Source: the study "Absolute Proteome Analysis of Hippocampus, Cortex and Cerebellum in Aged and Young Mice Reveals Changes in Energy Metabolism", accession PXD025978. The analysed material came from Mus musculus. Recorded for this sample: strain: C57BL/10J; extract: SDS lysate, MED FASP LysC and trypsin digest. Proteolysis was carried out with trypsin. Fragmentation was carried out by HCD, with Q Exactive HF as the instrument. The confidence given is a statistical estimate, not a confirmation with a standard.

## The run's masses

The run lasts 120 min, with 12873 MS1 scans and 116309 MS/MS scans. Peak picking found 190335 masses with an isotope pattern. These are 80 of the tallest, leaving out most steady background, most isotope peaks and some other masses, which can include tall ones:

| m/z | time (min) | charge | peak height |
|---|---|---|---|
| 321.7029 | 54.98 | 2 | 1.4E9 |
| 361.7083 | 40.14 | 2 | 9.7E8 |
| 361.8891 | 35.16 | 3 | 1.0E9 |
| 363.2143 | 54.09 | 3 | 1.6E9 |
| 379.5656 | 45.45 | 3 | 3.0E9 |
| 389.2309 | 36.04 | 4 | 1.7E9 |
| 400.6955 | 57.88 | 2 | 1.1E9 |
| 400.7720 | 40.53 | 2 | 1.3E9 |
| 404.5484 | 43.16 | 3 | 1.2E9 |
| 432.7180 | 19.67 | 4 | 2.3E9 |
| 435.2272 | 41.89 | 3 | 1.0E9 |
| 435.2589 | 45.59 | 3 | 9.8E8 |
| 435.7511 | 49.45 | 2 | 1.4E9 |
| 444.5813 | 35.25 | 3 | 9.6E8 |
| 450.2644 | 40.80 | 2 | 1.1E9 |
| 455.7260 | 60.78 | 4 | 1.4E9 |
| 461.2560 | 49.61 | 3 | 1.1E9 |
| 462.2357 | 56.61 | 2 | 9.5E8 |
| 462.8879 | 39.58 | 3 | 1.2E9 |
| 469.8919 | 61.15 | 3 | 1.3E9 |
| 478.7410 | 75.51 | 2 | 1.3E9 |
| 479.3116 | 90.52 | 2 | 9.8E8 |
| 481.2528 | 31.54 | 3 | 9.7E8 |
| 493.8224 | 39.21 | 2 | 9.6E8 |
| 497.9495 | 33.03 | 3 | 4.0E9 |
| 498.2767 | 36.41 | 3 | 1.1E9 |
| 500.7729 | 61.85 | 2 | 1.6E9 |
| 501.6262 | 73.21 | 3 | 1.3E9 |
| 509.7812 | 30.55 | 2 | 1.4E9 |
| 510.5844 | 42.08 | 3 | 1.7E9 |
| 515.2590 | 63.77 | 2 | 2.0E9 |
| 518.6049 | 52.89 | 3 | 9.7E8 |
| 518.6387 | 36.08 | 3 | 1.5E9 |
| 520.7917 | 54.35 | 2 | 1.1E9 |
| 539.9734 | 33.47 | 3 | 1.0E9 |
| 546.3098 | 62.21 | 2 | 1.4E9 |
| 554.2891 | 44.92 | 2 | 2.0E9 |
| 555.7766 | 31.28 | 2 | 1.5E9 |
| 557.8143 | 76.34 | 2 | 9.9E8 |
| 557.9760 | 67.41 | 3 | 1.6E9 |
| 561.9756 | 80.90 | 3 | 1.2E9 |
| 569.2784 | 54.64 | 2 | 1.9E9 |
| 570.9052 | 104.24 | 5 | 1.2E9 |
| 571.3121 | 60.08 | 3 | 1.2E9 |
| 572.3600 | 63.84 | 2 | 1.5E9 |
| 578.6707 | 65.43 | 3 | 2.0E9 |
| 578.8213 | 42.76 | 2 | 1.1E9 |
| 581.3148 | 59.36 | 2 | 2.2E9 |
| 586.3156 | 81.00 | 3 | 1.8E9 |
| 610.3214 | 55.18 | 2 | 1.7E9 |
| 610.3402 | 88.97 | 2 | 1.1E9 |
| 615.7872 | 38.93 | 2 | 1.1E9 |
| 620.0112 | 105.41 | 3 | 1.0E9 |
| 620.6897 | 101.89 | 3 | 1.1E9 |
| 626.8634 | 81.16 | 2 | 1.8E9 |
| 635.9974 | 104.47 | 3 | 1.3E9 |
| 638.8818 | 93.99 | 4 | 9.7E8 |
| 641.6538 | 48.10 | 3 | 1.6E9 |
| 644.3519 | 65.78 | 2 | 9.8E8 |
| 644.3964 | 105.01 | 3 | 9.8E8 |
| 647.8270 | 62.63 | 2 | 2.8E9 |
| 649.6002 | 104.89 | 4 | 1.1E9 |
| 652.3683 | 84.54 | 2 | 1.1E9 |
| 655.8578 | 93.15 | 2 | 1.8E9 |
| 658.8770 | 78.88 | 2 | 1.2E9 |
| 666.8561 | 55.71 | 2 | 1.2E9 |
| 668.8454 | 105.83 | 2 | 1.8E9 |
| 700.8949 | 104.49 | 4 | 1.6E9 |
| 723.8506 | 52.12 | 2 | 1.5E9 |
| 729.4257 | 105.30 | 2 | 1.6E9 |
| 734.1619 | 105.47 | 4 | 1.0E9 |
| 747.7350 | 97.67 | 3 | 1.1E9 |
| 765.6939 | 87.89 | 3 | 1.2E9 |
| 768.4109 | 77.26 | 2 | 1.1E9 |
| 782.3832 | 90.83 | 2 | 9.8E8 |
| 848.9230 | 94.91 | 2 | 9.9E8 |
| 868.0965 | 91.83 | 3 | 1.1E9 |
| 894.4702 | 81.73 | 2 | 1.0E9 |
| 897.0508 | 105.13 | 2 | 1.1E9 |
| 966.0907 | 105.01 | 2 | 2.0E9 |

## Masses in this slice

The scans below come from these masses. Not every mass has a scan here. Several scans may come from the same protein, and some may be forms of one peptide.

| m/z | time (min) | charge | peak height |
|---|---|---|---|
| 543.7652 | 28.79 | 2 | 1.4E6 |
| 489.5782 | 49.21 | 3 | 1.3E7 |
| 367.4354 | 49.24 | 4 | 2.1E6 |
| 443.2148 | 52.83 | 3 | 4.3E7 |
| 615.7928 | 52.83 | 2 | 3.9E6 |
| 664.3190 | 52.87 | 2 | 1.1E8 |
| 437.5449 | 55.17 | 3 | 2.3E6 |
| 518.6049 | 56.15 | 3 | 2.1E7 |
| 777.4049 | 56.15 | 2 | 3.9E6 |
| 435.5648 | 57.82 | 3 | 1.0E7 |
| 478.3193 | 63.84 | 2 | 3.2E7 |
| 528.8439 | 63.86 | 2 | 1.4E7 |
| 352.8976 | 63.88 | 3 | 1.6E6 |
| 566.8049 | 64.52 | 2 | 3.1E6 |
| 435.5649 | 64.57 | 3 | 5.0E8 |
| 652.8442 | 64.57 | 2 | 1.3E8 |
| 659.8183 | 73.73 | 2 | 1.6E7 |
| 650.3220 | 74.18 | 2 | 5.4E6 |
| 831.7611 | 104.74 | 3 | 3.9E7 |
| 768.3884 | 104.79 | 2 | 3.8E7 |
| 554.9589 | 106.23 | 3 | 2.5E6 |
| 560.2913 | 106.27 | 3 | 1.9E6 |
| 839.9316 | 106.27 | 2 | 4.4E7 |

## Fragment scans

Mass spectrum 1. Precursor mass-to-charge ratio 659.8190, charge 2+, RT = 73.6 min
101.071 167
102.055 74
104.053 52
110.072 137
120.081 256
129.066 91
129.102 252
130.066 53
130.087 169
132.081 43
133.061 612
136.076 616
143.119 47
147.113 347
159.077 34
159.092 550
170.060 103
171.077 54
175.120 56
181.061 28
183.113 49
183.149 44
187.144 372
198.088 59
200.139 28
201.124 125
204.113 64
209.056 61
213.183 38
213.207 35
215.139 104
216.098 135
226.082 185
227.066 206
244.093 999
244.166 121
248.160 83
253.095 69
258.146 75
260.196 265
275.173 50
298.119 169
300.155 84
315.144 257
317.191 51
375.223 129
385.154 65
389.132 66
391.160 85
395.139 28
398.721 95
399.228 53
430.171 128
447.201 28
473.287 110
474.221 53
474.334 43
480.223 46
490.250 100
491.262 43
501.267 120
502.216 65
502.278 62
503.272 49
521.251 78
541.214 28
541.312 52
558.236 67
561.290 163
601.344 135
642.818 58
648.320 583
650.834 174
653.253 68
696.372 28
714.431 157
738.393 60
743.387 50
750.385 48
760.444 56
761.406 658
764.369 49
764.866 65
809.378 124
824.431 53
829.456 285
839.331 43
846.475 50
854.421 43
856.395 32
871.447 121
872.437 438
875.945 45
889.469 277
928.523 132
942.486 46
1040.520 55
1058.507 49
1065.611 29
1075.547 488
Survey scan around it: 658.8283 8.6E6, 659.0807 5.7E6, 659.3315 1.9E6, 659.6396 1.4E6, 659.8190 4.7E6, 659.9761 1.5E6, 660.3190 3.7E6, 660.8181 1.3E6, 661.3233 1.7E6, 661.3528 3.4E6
Proposed peptide: N(deam)QWQLSADDLK, probability 95%
Peak identities:
Imm-Q 101.071
y1-H2O 129.102
y1-NH3 130.087
y1 147.113
int SA 159.077
Imm-W 159.092
int LS-H2O 183.113
int LS 201.124
a2 216.098
b2-H2O 226.082
b2-NH3 227.066
b2 244.093
y2 260.196
int QW 315.144
y3 375.223
int SADD 389.132
b3 430.171
y4 490.250
b4-NH3 541.214
b4 558.236
y5 561.290
y6 648.320
y7-H2O 743.387
y7 761.406
y8-H2O 871.447
y8-NH3 872.437
y8 889.469
y9-NH3 1058.507
y9 1075.547

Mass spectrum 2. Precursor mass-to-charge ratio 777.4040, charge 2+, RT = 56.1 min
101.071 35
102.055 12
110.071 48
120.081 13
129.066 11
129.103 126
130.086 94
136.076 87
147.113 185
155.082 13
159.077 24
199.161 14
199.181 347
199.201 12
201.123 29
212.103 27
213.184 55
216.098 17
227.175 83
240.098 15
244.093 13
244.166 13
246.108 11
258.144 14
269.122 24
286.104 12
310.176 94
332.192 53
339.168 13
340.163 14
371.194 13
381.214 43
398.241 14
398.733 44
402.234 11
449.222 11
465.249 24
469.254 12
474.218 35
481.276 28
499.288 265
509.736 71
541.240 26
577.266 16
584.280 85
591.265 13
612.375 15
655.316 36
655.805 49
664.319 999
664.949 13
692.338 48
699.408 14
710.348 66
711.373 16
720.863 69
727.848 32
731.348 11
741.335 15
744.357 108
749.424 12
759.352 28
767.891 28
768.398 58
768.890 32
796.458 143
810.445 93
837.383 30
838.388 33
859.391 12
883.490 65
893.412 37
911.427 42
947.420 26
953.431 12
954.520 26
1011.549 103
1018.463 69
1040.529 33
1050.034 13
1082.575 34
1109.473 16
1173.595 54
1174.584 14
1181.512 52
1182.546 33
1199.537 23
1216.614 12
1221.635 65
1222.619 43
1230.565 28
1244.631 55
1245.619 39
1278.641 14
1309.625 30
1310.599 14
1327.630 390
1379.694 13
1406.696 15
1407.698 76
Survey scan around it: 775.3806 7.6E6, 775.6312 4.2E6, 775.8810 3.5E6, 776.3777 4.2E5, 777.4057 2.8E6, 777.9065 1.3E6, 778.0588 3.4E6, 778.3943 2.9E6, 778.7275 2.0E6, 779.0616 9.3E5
Proposed peptide: IIPGSRADFSEAYK, probability 99%
Peak identities:
Imm-E 102.055
Imm-F 120.081
y1-H2O 129.103
y1-NH3 130.086
Imm-Y 136.076
y1 147.113
int PG 155.082
a2 199.181
b2 227.175
y2 310.176
y3 381.214
int PGSRA 469.254
int PGSRAD 584.280
y12-H2O++ 655.316
y12-NH3++ 655.805
y12++ 664.319
y13++ 720.863
y6 744.357
prec-H2O++ 768.398
prec-NH3++ 768.890
b8 810.445
y7 859.391
b11 1173.595
y11 1230.565
b12 1244.631
y12-H2O 1309.625
y12-NH3 1310.599
y12 1327.630
a13 1379.694
b13 1407.698
Another precursor seems to contribute: TGSPGGPGVGGSPGGGAAGASPSLPPSAK/3 at m/z 778.06, with b2 159.077, b3 246.108, y4 402.234, y5 499.288, y6 612.375, y7 699.408, b9 710.348, y8 796.458, y9 883.490, b12 911.427, y11 1011.549

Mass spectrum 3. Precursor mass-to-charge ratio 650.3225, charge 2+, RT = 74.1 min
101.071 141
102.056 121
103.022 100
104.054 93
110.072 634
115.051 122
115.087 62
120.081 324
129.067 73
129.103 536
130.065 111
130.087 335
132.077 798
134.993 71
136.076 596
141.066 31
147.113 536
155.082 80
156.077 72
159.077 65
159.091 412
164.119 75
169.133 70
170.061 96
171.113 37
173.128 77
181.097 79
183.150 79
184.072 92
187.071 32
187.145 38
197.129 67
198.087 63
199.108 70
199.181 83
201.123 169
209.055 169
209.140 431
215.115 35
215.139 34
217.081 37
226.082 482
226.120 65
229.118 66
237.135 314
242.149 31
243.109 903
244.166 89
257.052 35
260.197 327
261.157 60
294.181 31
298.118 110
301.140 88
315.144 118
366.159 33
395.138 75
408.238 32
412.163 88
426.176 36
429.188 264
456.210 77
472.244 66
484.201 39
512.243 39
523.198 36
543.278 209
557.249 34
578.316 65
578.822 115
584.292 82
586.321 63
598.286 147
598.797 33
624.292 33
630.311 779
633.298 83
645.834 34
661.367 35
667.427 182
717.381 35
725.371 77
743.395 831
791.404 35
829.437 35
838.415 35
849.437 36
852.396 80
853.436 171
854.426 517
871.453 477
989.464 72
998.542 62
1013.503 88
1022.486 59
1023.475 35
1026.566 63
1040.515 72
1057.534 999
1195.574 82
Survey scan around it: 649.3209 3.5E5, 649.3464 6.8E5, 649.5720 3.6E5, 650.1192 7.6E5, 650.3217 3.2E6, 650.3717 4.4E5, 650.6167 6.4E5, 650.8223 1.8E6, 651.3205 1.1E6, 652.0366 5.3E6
Proposed peptide: NQWQLSAD(-h2o)DLK, probability 45%; else NQWQLSADD(-h2o)LK, probability 45%
The fragments leave the site open.
Peak identities (top candidate):
Imm-Q 101.071
y1-H2O 129.103
y1-NH3 130.087
int SA-H2O 141.066
y1 147.113
int SA 159.077
Imm-W 159.091
int LS-CO 173.128
int LS 201.123
a2 215.115
b2-NH3 226.082
int DL 229.118
int QL 242.149
b2 243.109
y2 260.197
int QW 315.144
b3-NH3 412.163
b3 429.188
y4 472.244
y5 543.278
b4 557.249
y10-H2O++ 584.292
y6 630.311
y7 743.395
y8-H2O 853.436
y8-NH3 854.426
y8 871.453
y9-NH3 1040.515
y9 1057.534

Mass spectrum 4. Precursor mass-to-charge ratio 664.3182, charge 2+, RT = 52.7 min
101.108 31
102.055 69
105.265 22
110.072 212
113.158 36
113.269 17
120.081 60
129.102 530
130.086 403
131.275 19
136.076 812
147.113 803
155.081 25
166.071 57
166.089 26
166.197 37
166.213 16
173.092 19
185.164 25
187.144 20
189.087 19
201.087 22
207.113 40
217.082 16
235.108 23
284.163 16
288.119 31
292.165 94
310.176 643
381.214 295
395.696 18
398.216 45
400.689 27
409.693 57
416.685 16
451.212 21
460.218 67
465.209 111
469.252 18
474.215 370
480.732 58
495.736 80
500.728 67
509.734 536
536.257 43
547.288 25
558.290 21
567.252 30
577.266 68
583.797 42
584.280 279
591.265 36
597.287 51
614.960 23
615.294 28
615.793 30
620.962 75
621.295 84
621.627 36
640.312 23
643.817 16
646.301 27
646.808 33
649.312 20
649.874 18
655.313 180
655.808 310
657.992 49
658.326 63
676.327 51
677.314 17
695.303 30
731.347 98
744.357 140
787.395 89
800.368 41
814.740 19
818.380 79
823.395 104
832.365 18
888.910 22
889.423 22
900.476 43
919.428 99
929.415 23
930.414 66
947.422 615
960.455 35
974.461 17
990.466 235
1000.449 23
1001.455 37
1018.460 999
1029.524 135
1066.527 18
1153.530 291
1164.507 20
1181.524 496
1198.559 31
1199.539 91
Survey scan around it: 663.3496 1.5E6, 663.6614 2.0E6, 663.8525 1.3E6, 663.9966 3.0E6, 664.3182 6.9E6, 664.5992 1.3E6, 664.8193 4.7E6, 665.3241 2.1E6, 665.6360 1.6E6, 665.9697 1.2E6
Relative to scan 2, the neutral mass is about 226.17 Da lighter. The peaks in common include that scan's y1, y2, y3 and y6. Shifted by that mass: that scan's b8 to 584.280 (b6 here), b11 to 947.422 (b9 here), b12 to 1018.460 (b10 here), b13 to 1181.524 (b11 here).
Proposed peptide: PGSRADFSEAYK, probability 99%
Peak identities:
Imm-K 101.108
Imm-E 102.055
Imm-F 120.081
y1-H2O 129.102
y1-NH3 130.086
Imm-Y 136.076
y1 147.113
b2 155.081
int EA-CO 173.092
int SE-CO 189.087
int EA 201.087
int FS-CO 207.113
int SE 217.082
int FS 235.108
int SEA 288.119
y2-H2O 292.165
y2 310.176
y3 381.214
b4 398.216
b8-H2O++ 400.689
b8++ 409.693
b9-H2O++ 465.209
b5 469.252
b9++ 474.215
b10-H2O++ 500.728
b10++ 509.734
b6-NH3 567.252
b6 584.280
b11++ 591.265
y5 597.287
y11++ 615.793
prec-H2O++ 655.313
prec-NH3++ 655.808
b7 731.347
y6 744.357
b8-H2O 800.368
b8 818.380
a9 919.428
b9-H2O 929.415
y8 930.414
b9 947.422
a10 990.466
b10-H2O 1000.449
b10 1018.460
a11 1153.530
b11-NH3 1164.507
b11 1181.524

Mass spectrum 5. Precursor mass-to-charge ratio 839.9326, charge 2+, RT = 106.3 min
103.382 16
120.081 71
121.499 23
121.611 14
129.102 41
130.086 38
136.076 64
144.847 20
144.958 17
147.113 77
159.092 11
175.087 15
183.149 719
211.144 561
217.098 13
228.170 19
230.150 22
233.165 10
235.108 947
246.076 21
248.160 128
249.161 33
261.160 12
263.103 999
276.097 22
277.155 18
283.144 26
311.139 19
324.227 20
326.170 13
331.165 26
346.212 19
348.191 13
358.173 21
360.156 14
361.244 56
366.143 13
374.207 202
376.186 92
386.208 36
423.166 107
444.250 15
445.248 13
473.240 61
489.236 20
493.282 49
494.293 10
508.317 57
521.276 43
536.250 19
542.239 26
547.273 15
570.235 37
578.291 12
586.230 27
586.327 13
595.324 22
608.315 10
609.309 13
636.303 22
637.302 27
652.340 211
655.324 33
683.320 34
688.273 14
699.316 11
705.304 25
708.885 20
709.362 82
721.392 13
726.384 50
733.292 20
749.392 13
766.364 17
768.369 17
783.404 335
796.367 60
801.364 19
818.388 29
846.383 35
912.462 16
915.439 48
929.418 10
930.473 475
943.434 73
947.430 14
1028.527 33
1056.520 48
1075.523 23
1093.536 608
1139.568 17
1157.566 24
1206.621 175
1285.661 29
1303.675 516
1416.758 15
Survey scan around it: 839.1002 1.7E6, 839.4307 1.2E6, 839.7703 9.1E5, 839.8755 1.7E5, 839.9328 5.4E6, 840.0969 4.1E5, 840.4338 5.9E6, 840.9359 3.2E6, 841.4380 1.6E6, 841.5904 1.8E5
Proposed peptide: DFLPLYFGW(diox)FLTK, probability 90%
Peak identities:
Imm-F 120.081
y1-H2O 129.102
y1-NH3 130.086
Imm-Y 136.076
y1 147.113
Imm-W 159.092
int LP-CO 183.149
int LP 211.144
y2-H2O 230.150
int FL-CO 233.165
a2 235.108
y2 248.160
int LY-CO 249.161
int FL 261.160
b2 263.103
int GW(diox) 276.097
int LY 277.155
int YF-CO 283.144
int YF 311.139
int LPL 324.227
a3 348.191
b3-H2O 358.173
y3 361.244
int W(diox)F 366.143
int PLY 374.207
b3 376.186
int FGW(diox) 423.166
a4 445.248
b4 473.240
y4 508.317
int PLYF 521.276
int GW(diox)FL 536.250
y8++ 547.273
int FGW(diox)F 570.235
int YFGW(diox) 586.230
b5 586.327
y10++ 652.340
y11++ 708.885
y5-NH3 709.362
a6 721.392
y5 726.384
b6 749.392
y6 783.404
int PLYFGW(diox) 796.367
y7-H2O 912.462
y7 930.473
y8-H2O 1075.523
y8 1093.536
y9 1206.621
y10-H2O 1285.661
y10 1303.675
y11 1416.758

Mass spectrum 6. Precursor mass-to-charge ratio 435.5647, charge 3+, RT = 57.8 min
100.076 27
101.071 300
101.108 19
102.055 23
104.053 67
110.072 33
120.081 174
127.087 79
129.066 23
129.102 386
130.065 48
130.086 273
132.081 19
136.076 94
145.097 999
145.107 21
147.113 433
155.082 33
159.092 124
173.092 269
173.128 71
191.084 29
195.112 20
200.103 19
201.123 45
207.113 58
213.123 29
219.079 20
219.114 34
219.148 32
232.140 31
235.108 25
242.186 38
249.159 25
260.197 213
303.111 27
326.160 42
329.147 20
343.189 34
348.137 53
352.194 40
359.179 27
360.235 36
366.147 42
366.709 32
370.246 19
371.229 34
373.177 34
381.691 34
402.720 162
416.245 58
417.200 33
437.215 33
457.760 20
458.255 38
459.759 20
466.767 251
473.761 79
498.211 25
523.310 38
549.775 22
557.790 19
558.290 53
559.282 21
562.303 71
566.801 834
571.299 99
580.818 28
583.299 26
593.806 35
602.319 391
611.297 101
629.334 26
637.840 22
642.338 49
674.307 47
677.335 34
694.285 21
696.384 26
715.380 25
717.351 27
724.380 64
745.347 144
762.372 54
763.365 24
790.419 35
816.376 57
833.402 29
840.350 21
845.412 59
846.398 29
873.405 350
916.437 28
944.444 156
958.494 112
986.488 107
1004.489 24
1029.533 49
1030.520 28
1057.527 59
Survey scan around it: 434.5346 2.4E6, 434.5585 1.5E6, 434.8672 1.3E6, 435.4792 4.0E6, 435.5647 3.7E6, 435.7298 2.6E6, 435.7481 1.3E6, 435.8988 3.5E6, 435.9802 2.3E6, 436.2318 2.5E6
Proposed peptide: TAWRLDCAQLK, probability 99%
Peak identities:
Imm-Q 101.071
Imm-K 101.108
y1-H2O 129.102
y1-NH3 130.086
a2 145.097
y1 147.113
b2-H2O 155.082
Imm-W 159.092
b2 173.092
int AQ 200.103
y2-H2O 242.186
y2 260.197
int CAQ 303.111
int WR 343.189
y3-H2O 370.246
y3-NH3 371.229
y8++ 473.761
y9-H2O++ 557.790
y9-NH3++ 558.290
y5 562.303
y9++ 566.801
int WRLD 571.299
y10-NH3++ 593.806
y10++ 602.319
y6 677.335
y7 790.419
b7 846.398

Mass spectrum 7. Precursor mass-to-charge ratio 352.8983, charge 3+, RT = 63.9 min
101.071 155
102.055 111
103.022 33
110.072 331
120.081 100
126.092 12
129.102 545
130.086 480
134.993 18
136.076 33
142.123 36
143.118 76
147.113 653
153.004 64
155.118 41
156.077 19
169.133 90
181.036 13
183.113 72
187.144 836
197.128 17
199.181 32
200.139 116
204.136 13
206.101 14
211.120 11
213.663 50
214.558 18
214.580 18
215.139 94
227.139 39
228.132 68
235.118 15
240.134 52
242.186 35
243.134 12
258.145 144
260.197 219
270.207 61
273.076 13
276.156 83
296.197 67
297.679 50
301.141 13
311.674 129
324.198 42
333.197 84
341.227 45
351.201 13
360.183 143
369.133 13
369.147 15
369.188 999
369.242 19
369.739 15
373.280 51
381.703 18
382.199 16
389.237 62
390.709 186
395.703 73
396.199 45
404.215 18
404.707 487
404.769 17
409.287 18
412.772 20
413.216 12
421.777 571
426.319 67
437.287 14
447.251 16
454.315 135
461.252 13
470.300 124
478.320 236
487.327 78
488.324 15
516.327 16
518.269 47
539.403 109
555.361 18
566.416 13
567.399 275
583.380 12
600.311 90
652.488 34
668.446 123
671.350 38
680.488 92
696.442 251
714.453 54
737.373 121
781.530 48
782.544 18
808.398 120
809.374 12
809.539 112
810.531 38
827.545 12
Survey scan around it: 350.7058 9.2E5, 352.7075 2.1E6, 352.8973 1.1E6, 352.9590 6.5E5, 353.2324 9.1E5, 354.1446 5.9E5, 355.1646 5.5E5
Proposed peptide: TLARLILEK, probability 99%
Peak identities:
Imm-E 102.055
y1-H2O 129.102
y1-NH3 130.086
y1 147.113
a2 187.144
b2-H2O 197.128
b2 215.139
y2-H2O 258.145
y2 276.156
int LAR 341.227
y3 389.237
y7-H2O++ 412.772
y7++ 421.777
int LARL 454.315
y8++ 478.320
b5 555.361
b6 668.446
b7 781.530

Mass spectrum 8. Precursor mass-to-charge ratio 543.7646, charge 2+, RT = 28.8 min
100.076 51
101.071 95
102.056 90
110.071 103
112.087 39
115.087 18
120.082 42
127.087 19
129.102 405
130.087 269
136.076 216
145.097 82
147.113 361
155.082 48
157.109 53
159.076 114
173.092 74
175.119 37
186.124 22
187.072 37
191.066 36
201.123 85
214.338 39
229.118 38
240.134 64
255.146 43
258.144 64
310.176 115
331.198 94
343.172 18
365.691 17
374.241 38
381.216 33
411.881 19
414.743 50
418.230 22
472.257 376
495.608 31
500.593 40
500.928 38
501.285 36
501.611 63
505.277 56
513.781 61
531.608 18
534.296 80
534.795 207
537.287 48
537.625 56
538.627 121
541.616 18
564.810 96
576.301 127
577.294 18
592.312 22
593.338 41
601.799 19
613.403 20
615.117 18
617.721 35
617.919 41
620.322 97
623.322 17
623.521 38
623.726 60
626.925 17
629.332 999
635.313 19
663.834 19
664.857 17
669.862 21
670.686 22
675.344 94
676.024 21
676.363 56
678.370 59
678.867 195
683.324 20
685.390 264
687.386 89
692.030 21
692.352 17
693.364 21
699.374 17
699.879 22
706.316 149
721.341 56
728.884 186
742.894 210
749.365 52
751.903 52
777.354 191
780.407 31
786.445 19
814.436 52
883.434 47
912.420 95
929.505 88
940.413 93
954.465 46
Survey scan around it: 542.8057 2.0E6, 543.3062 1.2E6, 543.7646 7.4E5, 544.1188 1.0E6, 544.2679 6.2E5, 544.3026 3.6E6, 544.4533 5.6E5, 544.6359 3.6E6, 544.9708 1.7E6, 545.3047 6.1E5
Relative to scan 4, the neutral mass is about 241.11 Da lighter. Shared peaks include scan 4's y1, y2 and y3. Shifted by that mass: that scan's b6 to 343.172 (b3 here), b9 to 706.316 (b6 here), b10 to 777.354 (b7 here), b11 to 940.413 (b8 here).
Proposed peptide: RADFSEAYK, probability 95%
Peak identities:
Imm-E 102.056
Imm-R-NH3 112.087
Imm-F 120.082
y1-H2O 129.102
y1-NH3 130.087
Imm-Y 136.076
y1 147.113
y2 310.176
b3 343.172
y3 381.216
b6 706.316
b7 777.354
a8 912.420
b8 940.413

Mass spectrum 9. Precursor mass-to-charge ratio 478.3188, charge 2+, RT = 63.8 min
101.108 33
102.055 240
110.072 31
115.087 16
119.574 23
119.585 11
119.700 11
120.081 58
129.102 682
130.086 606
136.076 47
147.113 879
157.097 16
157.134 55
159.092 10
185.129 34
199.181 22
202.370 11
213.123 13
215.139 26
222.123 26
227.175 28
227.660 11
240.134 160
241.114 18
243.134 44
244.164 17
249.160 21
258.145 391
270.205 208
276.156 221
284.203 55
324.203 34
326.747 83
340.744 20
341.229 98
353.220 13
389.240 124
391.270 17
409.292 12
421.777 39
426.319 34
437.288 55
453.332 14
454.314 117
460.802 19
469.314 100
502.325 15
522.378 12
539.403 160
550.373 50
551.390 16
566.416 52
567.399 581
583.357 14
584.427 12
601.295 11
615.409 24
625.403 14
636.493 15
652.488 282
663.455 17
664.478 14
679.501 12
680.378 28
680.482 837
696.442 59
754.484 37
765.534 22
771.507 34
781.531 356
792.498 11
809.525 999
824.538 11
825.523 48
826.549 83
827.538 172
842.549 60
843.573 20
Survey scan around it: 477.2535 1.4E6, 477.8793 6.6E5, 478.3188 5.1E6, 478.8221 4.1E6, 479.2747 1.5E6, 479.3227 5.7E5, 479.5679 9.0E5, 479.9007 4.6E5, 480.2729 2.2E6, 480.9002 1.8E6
Against scan 7, the neutral mass is about 101.05 Da lighter. Shared peaks include scan 7's y1, y2, y3 and y7++. Shifted by that mass: scan 7's b5 to 454.314 (b4 here), b6 to 567.399 (b5 here), b7 to 680.482 (b6 here).
Proposed peptide: LARLILEK, probability 99%
Peak identities:
Imm-K 101.108
Imm-E 102.055
y1-H2O 129.102
y1-NH3 130.086
y1 147.113
a2 157.134
b2 185.129
int LI-CO 199.181
int LE-CO 215.139
int LI 227.175
b4++ 227.660
int LE 243.134
y2-H2O 258.145
y2 276.156
b5++ 284.203
b3-NH3 324.203
b6++ 340.744
b3 341.229
y3 389.240
y7++ 421.777
a4 426.319
b4-NH3 437.288
b4 454.314
prec-H2O++ 469.314
y4 502.325
a5 539.403
b5-NH3 550.373
b5 567.399
y5 615.409
a6 652.488
b6-NH3 663.455
b6 680.482
y6-NH3 754.484
y6 771.507
a7 781.531
b7-NH3 792.498
b7 809.525
y7-H2O 824.538
y7-NH3 825.523
y7 842.549

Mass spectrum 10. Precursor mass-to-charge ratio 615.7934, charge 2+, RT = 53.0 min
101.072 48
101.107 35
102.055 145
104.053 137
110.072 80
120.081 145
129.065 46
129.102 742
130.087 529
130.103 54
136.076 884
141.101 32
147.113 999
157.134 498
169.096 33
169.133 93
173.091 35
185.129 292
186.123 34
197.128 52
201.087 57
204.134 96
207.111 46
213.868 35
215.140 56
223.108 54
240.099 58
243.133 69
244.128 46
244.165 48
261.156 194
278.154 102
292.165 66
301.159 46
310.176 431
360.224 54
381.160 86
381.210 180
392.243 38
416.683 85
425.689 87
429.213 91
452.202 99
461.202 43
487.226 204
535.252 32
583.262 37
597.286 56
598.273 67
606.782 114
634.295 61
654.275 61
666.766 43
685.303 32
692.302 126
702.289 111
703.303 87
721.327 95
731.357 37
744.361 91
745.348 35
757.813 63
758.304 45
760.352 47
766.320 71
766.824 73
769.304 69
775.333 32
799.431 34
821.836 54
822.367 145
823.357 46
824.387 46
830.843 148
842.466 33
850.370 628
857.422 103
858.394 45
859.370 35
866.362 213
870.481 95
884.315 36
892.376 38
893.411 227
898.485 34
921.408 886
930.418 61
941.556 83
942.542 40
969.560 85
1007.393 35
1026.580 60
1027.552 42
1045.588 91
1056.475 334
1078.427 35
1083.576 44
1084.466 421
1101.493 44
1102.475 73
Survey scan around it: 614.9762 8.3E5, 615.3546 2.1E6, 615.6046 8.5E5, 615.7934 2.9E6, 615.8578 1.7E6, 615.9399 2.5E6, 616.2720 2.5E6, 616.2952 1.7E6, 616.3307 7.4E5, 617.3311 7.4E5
Relative to scan 4, this peptide measures about 97.05 Da lighter. The peaks in common include that scan's y1, y2, y3, y5, y6 and y8. Shifted by that mass: scan 4's b4 to 301.159 (b3 here), b6 to 487.226 (b5 here), b7 to 634.295 (b6 here), b8 to 721.327 (b7 here), b9 to 850.370 (b8 here).
Proposed peptide: GSRADFSEAYK, probability 99%
Peak identities:
Imm-K 101.107
Imm-E 102.055
Imm-F 120.081
y1-H2O 129.102
y1-NH3 130.087
Imm-Y 136.076
y1 147.113
int EA-CO 173.091
int EA 201.087
y2-H2O 292.165
b3 301.159
y2 310.176
y3 381.210
b8-H2O++ 416.683
b8++ 425.689
b9-H2O++ 452.202
b9++ 461.202
b5 487.226
y9-NH3++ 535.252
y5 597.286
prec-H2O++ 606.782
b6 634.295
b7 721.327
y6 744.361
b8 850.370
a9 893.411
b9 921.408
y8 930.418
a10 1056.475
b10 1084.466

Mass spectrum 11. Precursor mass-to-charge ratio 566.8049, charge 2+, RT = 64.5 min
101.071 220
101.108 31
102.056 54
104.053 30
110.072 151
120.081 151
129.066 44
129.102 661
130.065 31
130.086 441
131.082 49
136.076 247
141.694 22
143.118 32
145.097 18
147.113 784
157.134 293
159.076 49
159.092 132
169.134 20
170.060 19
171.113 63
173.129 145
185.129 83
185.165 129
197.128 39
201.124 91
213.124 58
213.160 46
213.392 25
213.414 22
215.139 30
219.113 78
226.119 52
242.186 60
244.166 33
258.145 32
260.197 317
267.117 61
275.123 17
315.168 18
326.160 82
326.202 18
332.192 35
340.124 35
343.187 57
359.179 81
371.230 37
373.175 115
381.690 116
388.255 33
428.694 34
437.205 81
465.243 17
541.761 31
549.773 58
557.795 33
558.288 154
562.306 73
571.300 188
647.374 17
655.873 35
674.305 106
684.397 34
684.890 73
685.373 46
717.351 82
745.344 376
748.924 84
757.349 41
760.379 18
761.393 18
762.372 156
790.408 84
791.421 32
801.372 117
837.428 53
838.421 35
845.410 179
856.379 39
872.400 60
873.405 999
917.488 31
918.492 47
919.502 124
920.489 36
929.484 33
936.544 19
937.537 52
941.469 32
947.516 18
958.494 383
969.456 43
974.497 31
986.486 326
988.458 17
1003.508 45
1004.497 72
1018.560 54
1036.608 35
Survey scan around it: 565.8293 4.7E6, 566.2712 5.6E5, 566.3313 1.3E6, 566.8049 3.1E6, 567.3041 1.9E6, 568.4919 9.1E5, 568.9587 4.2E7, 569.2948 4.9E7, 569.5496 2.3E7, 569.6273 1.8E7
Compared with scan 6, the neutral mass is about 172.08 Da lighter. Shared peaks include scan 6's y1, y2, y5 and y7. Moved by the same mass: that scan's b7 to 674.305 (b5 here).
Proposed peptide: WRLDCAQLK, probability 90%
Peak identities:
Imm-Q 101.071
Imm-K 101.108
y1-H2O 129.102
y1-NH3 130.086
y1 147.113
Imm-W 159.092
y2-H2O 242.186
y2 260.197
b2-NH3 326.160
b2 343.187
y3-NH3 371.230
b6++ 373.175
y3 388.255
b7-NH3++ 428.694
b7++ 437.205
y8-NH3++ 465.243
prec-H2O++ 557.795
prec-NH3++ 558.288
y5 562.306
b4 571.300
b5 674.305
a6 717.351
b6 745.344
y7 790.408
a7 845.410
b7-NH3 856.379
b7 873.405
y8-NH3 929.484
a8 958.494
b8-NH3 969.456
b8 986.486

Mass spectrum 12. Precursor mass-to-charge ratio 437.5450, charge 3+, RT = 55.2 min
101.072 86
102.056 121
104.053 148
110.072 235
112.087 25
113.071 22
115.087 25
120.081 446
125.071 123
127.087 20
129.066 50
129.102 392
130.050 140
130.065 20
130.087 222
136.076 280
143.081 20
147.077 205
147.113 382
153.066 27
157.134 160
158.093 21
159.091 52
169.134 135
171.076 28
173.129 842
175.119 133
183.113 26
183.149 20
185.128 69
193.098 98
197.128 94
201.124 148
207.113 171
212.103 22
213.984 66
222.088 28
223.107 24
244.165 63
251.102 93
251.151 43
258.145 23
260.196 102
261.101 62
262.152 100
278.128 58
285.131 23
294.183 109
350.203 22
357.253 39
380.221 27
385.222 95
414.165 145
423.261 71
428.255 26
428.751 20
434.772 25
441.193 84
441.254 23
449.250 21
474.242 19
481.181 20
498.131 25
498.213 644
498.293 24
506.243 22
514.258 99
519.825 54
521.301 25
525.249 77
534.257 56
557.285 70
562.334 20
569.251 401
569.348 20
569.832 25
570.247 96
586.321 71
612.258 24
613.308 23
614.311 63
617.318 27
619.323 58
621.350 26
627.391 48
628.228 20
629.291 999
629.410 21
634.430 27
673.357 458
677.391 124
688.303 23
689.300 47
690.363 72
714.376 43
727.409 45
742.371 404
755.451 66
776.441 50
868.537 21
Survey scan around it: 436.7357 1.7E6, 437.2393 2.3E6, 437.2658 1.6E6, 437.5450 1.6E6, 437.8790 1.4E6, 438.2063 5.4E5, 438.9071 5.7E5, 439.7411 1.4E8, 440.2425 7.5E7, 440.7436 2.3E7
Proposed peptide: RLDEDLAGYCR, probability 99%
Peak identities:
Imm-E 102.056
Imm-R-NH3 112.087
b2-NH3++ 127.087
Imm-Y 136.076
y1-NH3 158.093
y1 175.119
y2-NH3 261.101
y2 278.128
y5++ 285.131
b3 385.222
y3 441.193
y4-NH3 481.181
y4 498.213
b4 514.258
y5 569.251
b5-NH3 612.258
b5 629.291
a6 714.376
b6 742.371

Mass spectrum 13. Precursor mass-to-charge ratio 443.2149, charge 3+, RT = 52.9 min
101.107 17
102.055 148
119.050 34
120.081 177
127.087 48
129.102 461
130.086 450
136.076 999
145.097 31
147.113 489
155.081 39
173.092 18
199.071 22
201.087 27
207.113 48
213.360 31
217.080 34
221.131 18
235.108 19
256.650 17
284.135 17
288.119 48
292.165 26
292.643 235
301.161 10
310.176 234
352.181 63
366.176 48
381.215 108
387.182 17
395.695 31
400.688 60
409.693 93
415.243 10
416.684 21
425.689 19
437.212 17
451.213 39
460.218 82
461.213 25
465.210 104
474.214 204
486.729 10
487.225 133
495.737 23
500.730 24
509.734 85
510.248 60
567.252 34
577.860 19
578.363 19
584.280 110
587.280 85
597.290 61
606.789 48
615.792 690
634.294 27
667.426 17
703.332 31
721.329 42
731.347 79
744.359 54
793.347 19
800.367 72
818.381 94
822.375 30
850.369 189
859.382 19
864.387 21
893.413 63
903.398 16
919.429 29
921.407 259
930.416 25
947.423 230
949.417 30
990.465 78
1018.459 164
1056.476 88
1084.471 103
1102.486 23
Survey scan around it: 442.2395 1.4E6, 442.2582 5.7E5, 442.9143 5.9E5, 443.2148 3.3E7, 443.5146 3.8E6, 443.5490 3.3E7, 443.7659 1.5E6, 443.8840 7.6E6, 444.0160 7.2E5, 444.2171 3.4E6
Same neutral mass as scan 4, at another charge and at about the same time. The peaks in common include scan 4's b10++, y1, y2, y3, y5, y6, y8 and y11++.
Proposed peptide: PGSRADFSEAYK, probability 99%
Peak identities:
Imm-K 101.107
Imm-E 102.055
Imm-F 120.081
a2 127.087
y1-H2O 129.102
y1-NH3 130.086
Imm-Y 136.076
y1 147.113
b2 155.081
int EA-CO 173.092
int SE-H2O 199.071
int EA 201.087
int FS-CO 207.113
int SE 217.080
int FS 235.108
int SEA 288.119
y2-H2O 292.165
b6++ 292.643
int GSR 301.161
y2 310.176
b7++ 366.176
y3 381.215
b8-H2O++ 400.688
b8++ 409.693
prec-H2O+++ 437.212
b9-H2O++ 465.210
b9++ 474.214
b10-H2O++ 500.730
b10++ 509.734
b6-NH3 567.252
b6 584.280
y10++ 587.280
y5 597.290
y11-H2O++ 606.789
y11++ 615.792
b7 731.347
y6 744.359
b8-H2O 800.367
b8 818.381
y7 859.382
a9 919.429
y8 930.416
b9 947.423
a10 990.465
b10 1018.459

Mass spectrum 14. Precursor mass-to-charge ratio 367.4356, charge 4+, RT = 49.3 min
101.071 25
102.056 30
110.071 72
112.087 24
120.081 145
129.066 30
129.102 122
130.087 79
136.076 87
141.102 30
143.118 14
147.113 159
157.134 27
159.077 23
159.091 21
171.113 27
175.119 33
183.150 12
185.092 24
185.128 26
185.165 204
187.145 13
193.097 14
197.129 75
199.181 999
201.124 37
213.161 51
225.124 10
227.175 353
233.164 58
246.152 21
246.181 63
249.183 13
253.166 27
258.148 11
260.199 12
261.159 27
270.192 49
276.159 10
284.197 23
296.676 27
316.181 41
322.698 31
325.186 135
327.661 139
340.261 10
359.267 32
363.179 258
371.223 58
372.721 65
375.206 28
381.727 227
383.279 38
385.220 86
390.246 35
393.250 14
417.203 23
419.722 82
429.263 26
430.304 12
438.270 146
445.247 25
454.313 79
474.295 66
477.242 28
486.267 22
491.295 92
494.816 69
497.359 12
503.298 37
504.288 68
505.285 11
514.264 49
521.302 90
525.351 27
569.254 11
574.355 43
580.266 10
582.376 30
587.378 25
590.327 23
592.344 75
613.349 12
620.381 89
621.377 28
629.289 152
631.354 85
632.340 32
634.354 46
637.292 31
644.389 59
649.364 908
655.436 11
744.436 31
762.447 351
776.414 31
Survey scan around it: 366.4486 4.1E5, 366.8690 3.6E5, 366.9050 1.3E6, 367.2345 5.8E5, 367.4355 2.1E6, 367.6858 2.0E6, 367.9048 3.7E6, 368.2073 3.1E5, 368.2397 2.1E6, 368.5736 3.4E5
Against scan 12, the neutral mass is about 156.10 Da heavier. Recurring here: scan 12's b3, b4, b5 and y1. Moved by the same mass, divided by the ion's charge: scan 12's y5++ to 363.179 (y6++ here).
Proposed peptide: RLDEDLAGYCRR, probability 90%
Peak identities:
Imm-E 102.056
Imm-R-NH3 112.087
Imm-Y 136.076
y1 175.119
b2-NH3 253.166
b2 270.192
y5++ 327.661
y6++ 363.179
b3 385.220
y3-NH3 417.203
y7++ 419.722
a4 486.267
b4 514.264
y4-NH3 580.266
b5 629.289
y5-NH3 637.292
Another precursor seems to contribute: LLIIGTTSRK/3 at m/z 367.90, with y1 147.113, b2 227.175, b3 340.261, y3 390.246, y4 491.295, y5 592.344, y6 649.364, y7 762.447

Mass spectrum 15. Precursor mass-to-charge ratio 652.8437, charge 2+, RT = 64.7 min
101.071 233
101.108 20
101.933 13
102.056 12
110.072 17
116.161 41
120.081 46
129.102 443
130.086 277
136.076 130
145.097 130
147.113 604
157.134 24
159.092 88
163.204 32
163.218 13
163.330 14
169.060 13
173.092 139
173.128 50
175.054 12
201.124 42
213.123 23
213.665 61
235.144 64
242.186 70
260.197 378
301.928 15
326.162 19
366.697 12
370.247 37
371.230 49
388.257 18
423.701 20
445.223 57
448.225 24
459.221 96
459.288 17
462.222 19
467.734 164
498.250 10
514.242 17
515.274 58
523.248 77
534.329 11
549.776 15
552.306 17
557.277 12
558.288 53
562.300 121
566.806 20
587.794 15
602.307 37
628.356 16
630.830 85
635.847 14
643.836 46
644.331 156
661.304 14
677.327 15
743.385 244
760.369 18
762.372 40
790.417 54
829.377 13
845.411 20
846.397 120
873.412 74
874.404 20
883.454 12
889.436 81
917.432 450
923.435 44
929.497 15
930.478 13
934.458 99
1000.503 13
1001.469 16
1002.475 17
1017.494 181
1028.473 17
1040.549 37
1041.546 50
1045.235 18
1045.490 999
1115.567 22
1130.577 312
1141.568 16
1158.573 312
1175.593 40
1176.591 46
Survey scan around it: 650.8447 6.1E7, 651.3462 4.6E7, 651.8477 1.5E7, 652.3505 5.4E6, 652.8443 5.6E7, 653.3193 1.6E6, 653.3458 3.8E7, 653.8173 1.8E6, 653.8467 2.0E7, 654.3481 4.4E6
Same neutral mass as scan 6, in a different charge state, but 7 min later. Recurring here: that scan's b2, b7, y1, y2, y5, y6, y7 and y9++.
Proposed peptide: TAWRLDCAQLK, probability 99%
Peak identities:
Imm-Q 101.071
Imm-K 101.108
y1-H2O 129.102
y1-NH3 130.086
a2 145.097
y1 147.113
Imm-W 159.092
b2 173.092
int CA 175.054
y2-H2O 242.186
y2 260.197
y3-H2O 370.247
y3-NH3 371.230
y3 388.257
b7++ 423.701
b8++ 459.221
b4-NH3 498.250
b9-H2O++ 514.242
b4 515.274
b9++ 523.248
y9-NH3++ 558.288
y5 562.300
y9++ 566.806
b5 628.356
prec-H2O++ 643.836
prec-NH3++ 644.331
y6 677.327
b6 743.385
y7 790.417
b7 846.397
a8 889.436
b8 917.432
y8-NH3 929.497
a9 1017.494
b9-NH3 1028.473
b9 1045.490
y9-NH3 1115.567
a10 1130.577
b10 1158.573

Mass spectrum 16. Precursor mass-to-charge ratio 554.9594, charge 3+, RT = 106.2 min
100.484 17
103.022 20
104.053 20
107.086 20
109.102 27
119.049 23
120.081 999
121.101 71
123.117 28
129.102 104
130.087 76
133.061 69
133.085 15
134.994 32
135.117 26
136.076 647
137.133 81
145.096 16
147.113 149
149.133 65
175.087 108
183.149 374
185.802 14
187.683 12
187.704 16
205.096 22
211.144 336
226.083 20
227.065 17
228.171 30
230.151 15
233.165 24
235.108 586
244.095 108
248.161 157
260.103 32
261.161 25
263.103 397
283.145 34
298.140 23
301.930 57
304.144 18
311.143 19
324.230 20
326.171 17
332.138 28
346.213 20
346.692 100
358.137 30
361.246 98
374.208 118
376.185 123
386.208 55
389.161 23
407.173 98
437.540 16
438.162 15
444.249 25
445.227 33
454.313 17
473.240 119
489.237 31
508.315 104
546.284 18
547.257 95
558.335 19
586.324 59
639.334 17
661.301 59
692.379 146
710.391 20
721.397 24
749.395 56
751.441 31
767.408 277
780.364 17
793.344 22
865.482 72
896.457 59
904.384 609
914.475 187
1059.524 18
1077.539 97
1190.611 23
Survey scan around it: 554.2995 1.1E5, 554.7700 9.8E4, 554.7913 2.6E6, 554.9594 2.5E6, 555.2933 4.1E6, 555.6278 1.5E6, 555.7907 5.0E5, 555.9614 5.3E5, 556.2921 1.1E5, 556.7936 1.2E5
Relative to scan 5, the neutral mass is about 15.99 Da lighter. The peaks in common include scan 5's b2, b3, b4, b5, y1, y2, y3 and y4. Shifted by that mass: that scan's y5 to 710.391, y6 to 767.408, y7 to 914.475, y8 to 1077.539.
Proposed peptide: DFLPLYFGW(ox)FLTK, probability 90%
Peak identities:
Imm-F 120.081
y1-H2O 129.102
y1-NH3 130.087
Imm-Y 136.076
y1 147.113
int LP-CO 183.149
int FG 205.096
int LP 211.144
y2-H2O 230.151
int FL-CO 233.165
a2 235.108
y2 248.161
int GW(ox) 260.103
int FL 261.161
b2 263.103
int LPL 324.230
y5-H2O++ 346.692
y3 361.246
int PLY 374.208
b3 376.185
int FGW(ox) 407.173
b4 473.240
y4 508.315
b5 586.324
y5-H2O 692.379
y5 710.391
y6 767.408
b7 896.457
y7 914.475
y8-H2O 1059.524
y8 1077.539

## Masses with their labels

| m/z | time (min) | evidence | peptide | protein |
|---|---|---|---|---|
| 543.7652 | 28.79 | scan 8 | RADFSEAYK | Cnp |
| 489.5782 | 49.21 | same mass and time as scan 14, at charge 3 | RLDEDLAGYCRR | Cnp |
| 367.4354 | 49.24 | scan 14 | RLDEDLAGYCRR | Cnp |
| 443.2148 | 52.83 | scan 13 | PGSRADFSEAYK | Cnp |
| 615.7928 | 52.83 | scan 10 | GSRADFSEAYK | Cnp |
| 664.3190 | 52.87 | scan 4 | PGSRADFSEAYK | Cnp |
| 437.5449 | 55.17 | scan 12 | RLDEDLAGYCR | Cnp |
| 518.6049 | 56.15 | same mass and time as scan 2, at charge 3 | IIPGSRADFSEAYK | Cnp |
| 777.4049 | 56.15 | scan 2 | IIPGSRADFSEAYK | Cnp |
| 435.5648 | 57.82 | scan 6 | TAWRLDCAQLK | Cnp |
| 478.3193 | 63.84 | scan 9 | LARLILEK | Cnp |
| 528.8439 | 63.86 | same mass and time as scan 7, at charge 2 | TLARLILEK | Cnp |
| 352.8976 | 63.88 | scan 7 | TLARLILEK | Cnp |
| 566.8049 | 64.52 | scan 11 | WRLDCAQLK | Cnp |
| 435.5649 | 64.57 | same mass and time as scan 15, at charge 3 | TAWRLDCAQLK | Cnp |
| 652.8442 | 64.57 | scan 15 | TAWRLDCAQLK | Cnp |
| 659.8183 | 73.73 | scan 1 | N(deam)QWQLSADDLK | Cnp |
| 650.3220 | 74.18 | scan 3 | NQWQLSAD(-h2o)DLK (site uncertain) | Cnp |
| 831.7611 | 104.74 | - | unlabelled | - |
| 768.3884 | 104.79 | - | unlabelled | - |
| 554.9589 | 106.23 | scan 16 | DFLPLYFGW(ox)FLTK | Cnp |
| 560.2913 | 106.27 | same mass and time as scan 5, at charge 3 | DFLPLYFGW(diox)FLTK | Cnp |
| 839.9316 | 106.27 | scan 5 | DFLPLYFGW(diox)FLTK | Cnp |

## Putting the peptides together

- Scans 1, 2, 3, 4, 5, 6, 7, 8, 9, 10, 11, 12, 13, 14, 15 and 16: 12 peptides of 2',3'-cyclic-nucleotide 3'-phosphodiesterase (Cnp, P16330). These scans cover residues 65-73, 88-113, 151-161, 164-174 and 183-195 of its 420 residues.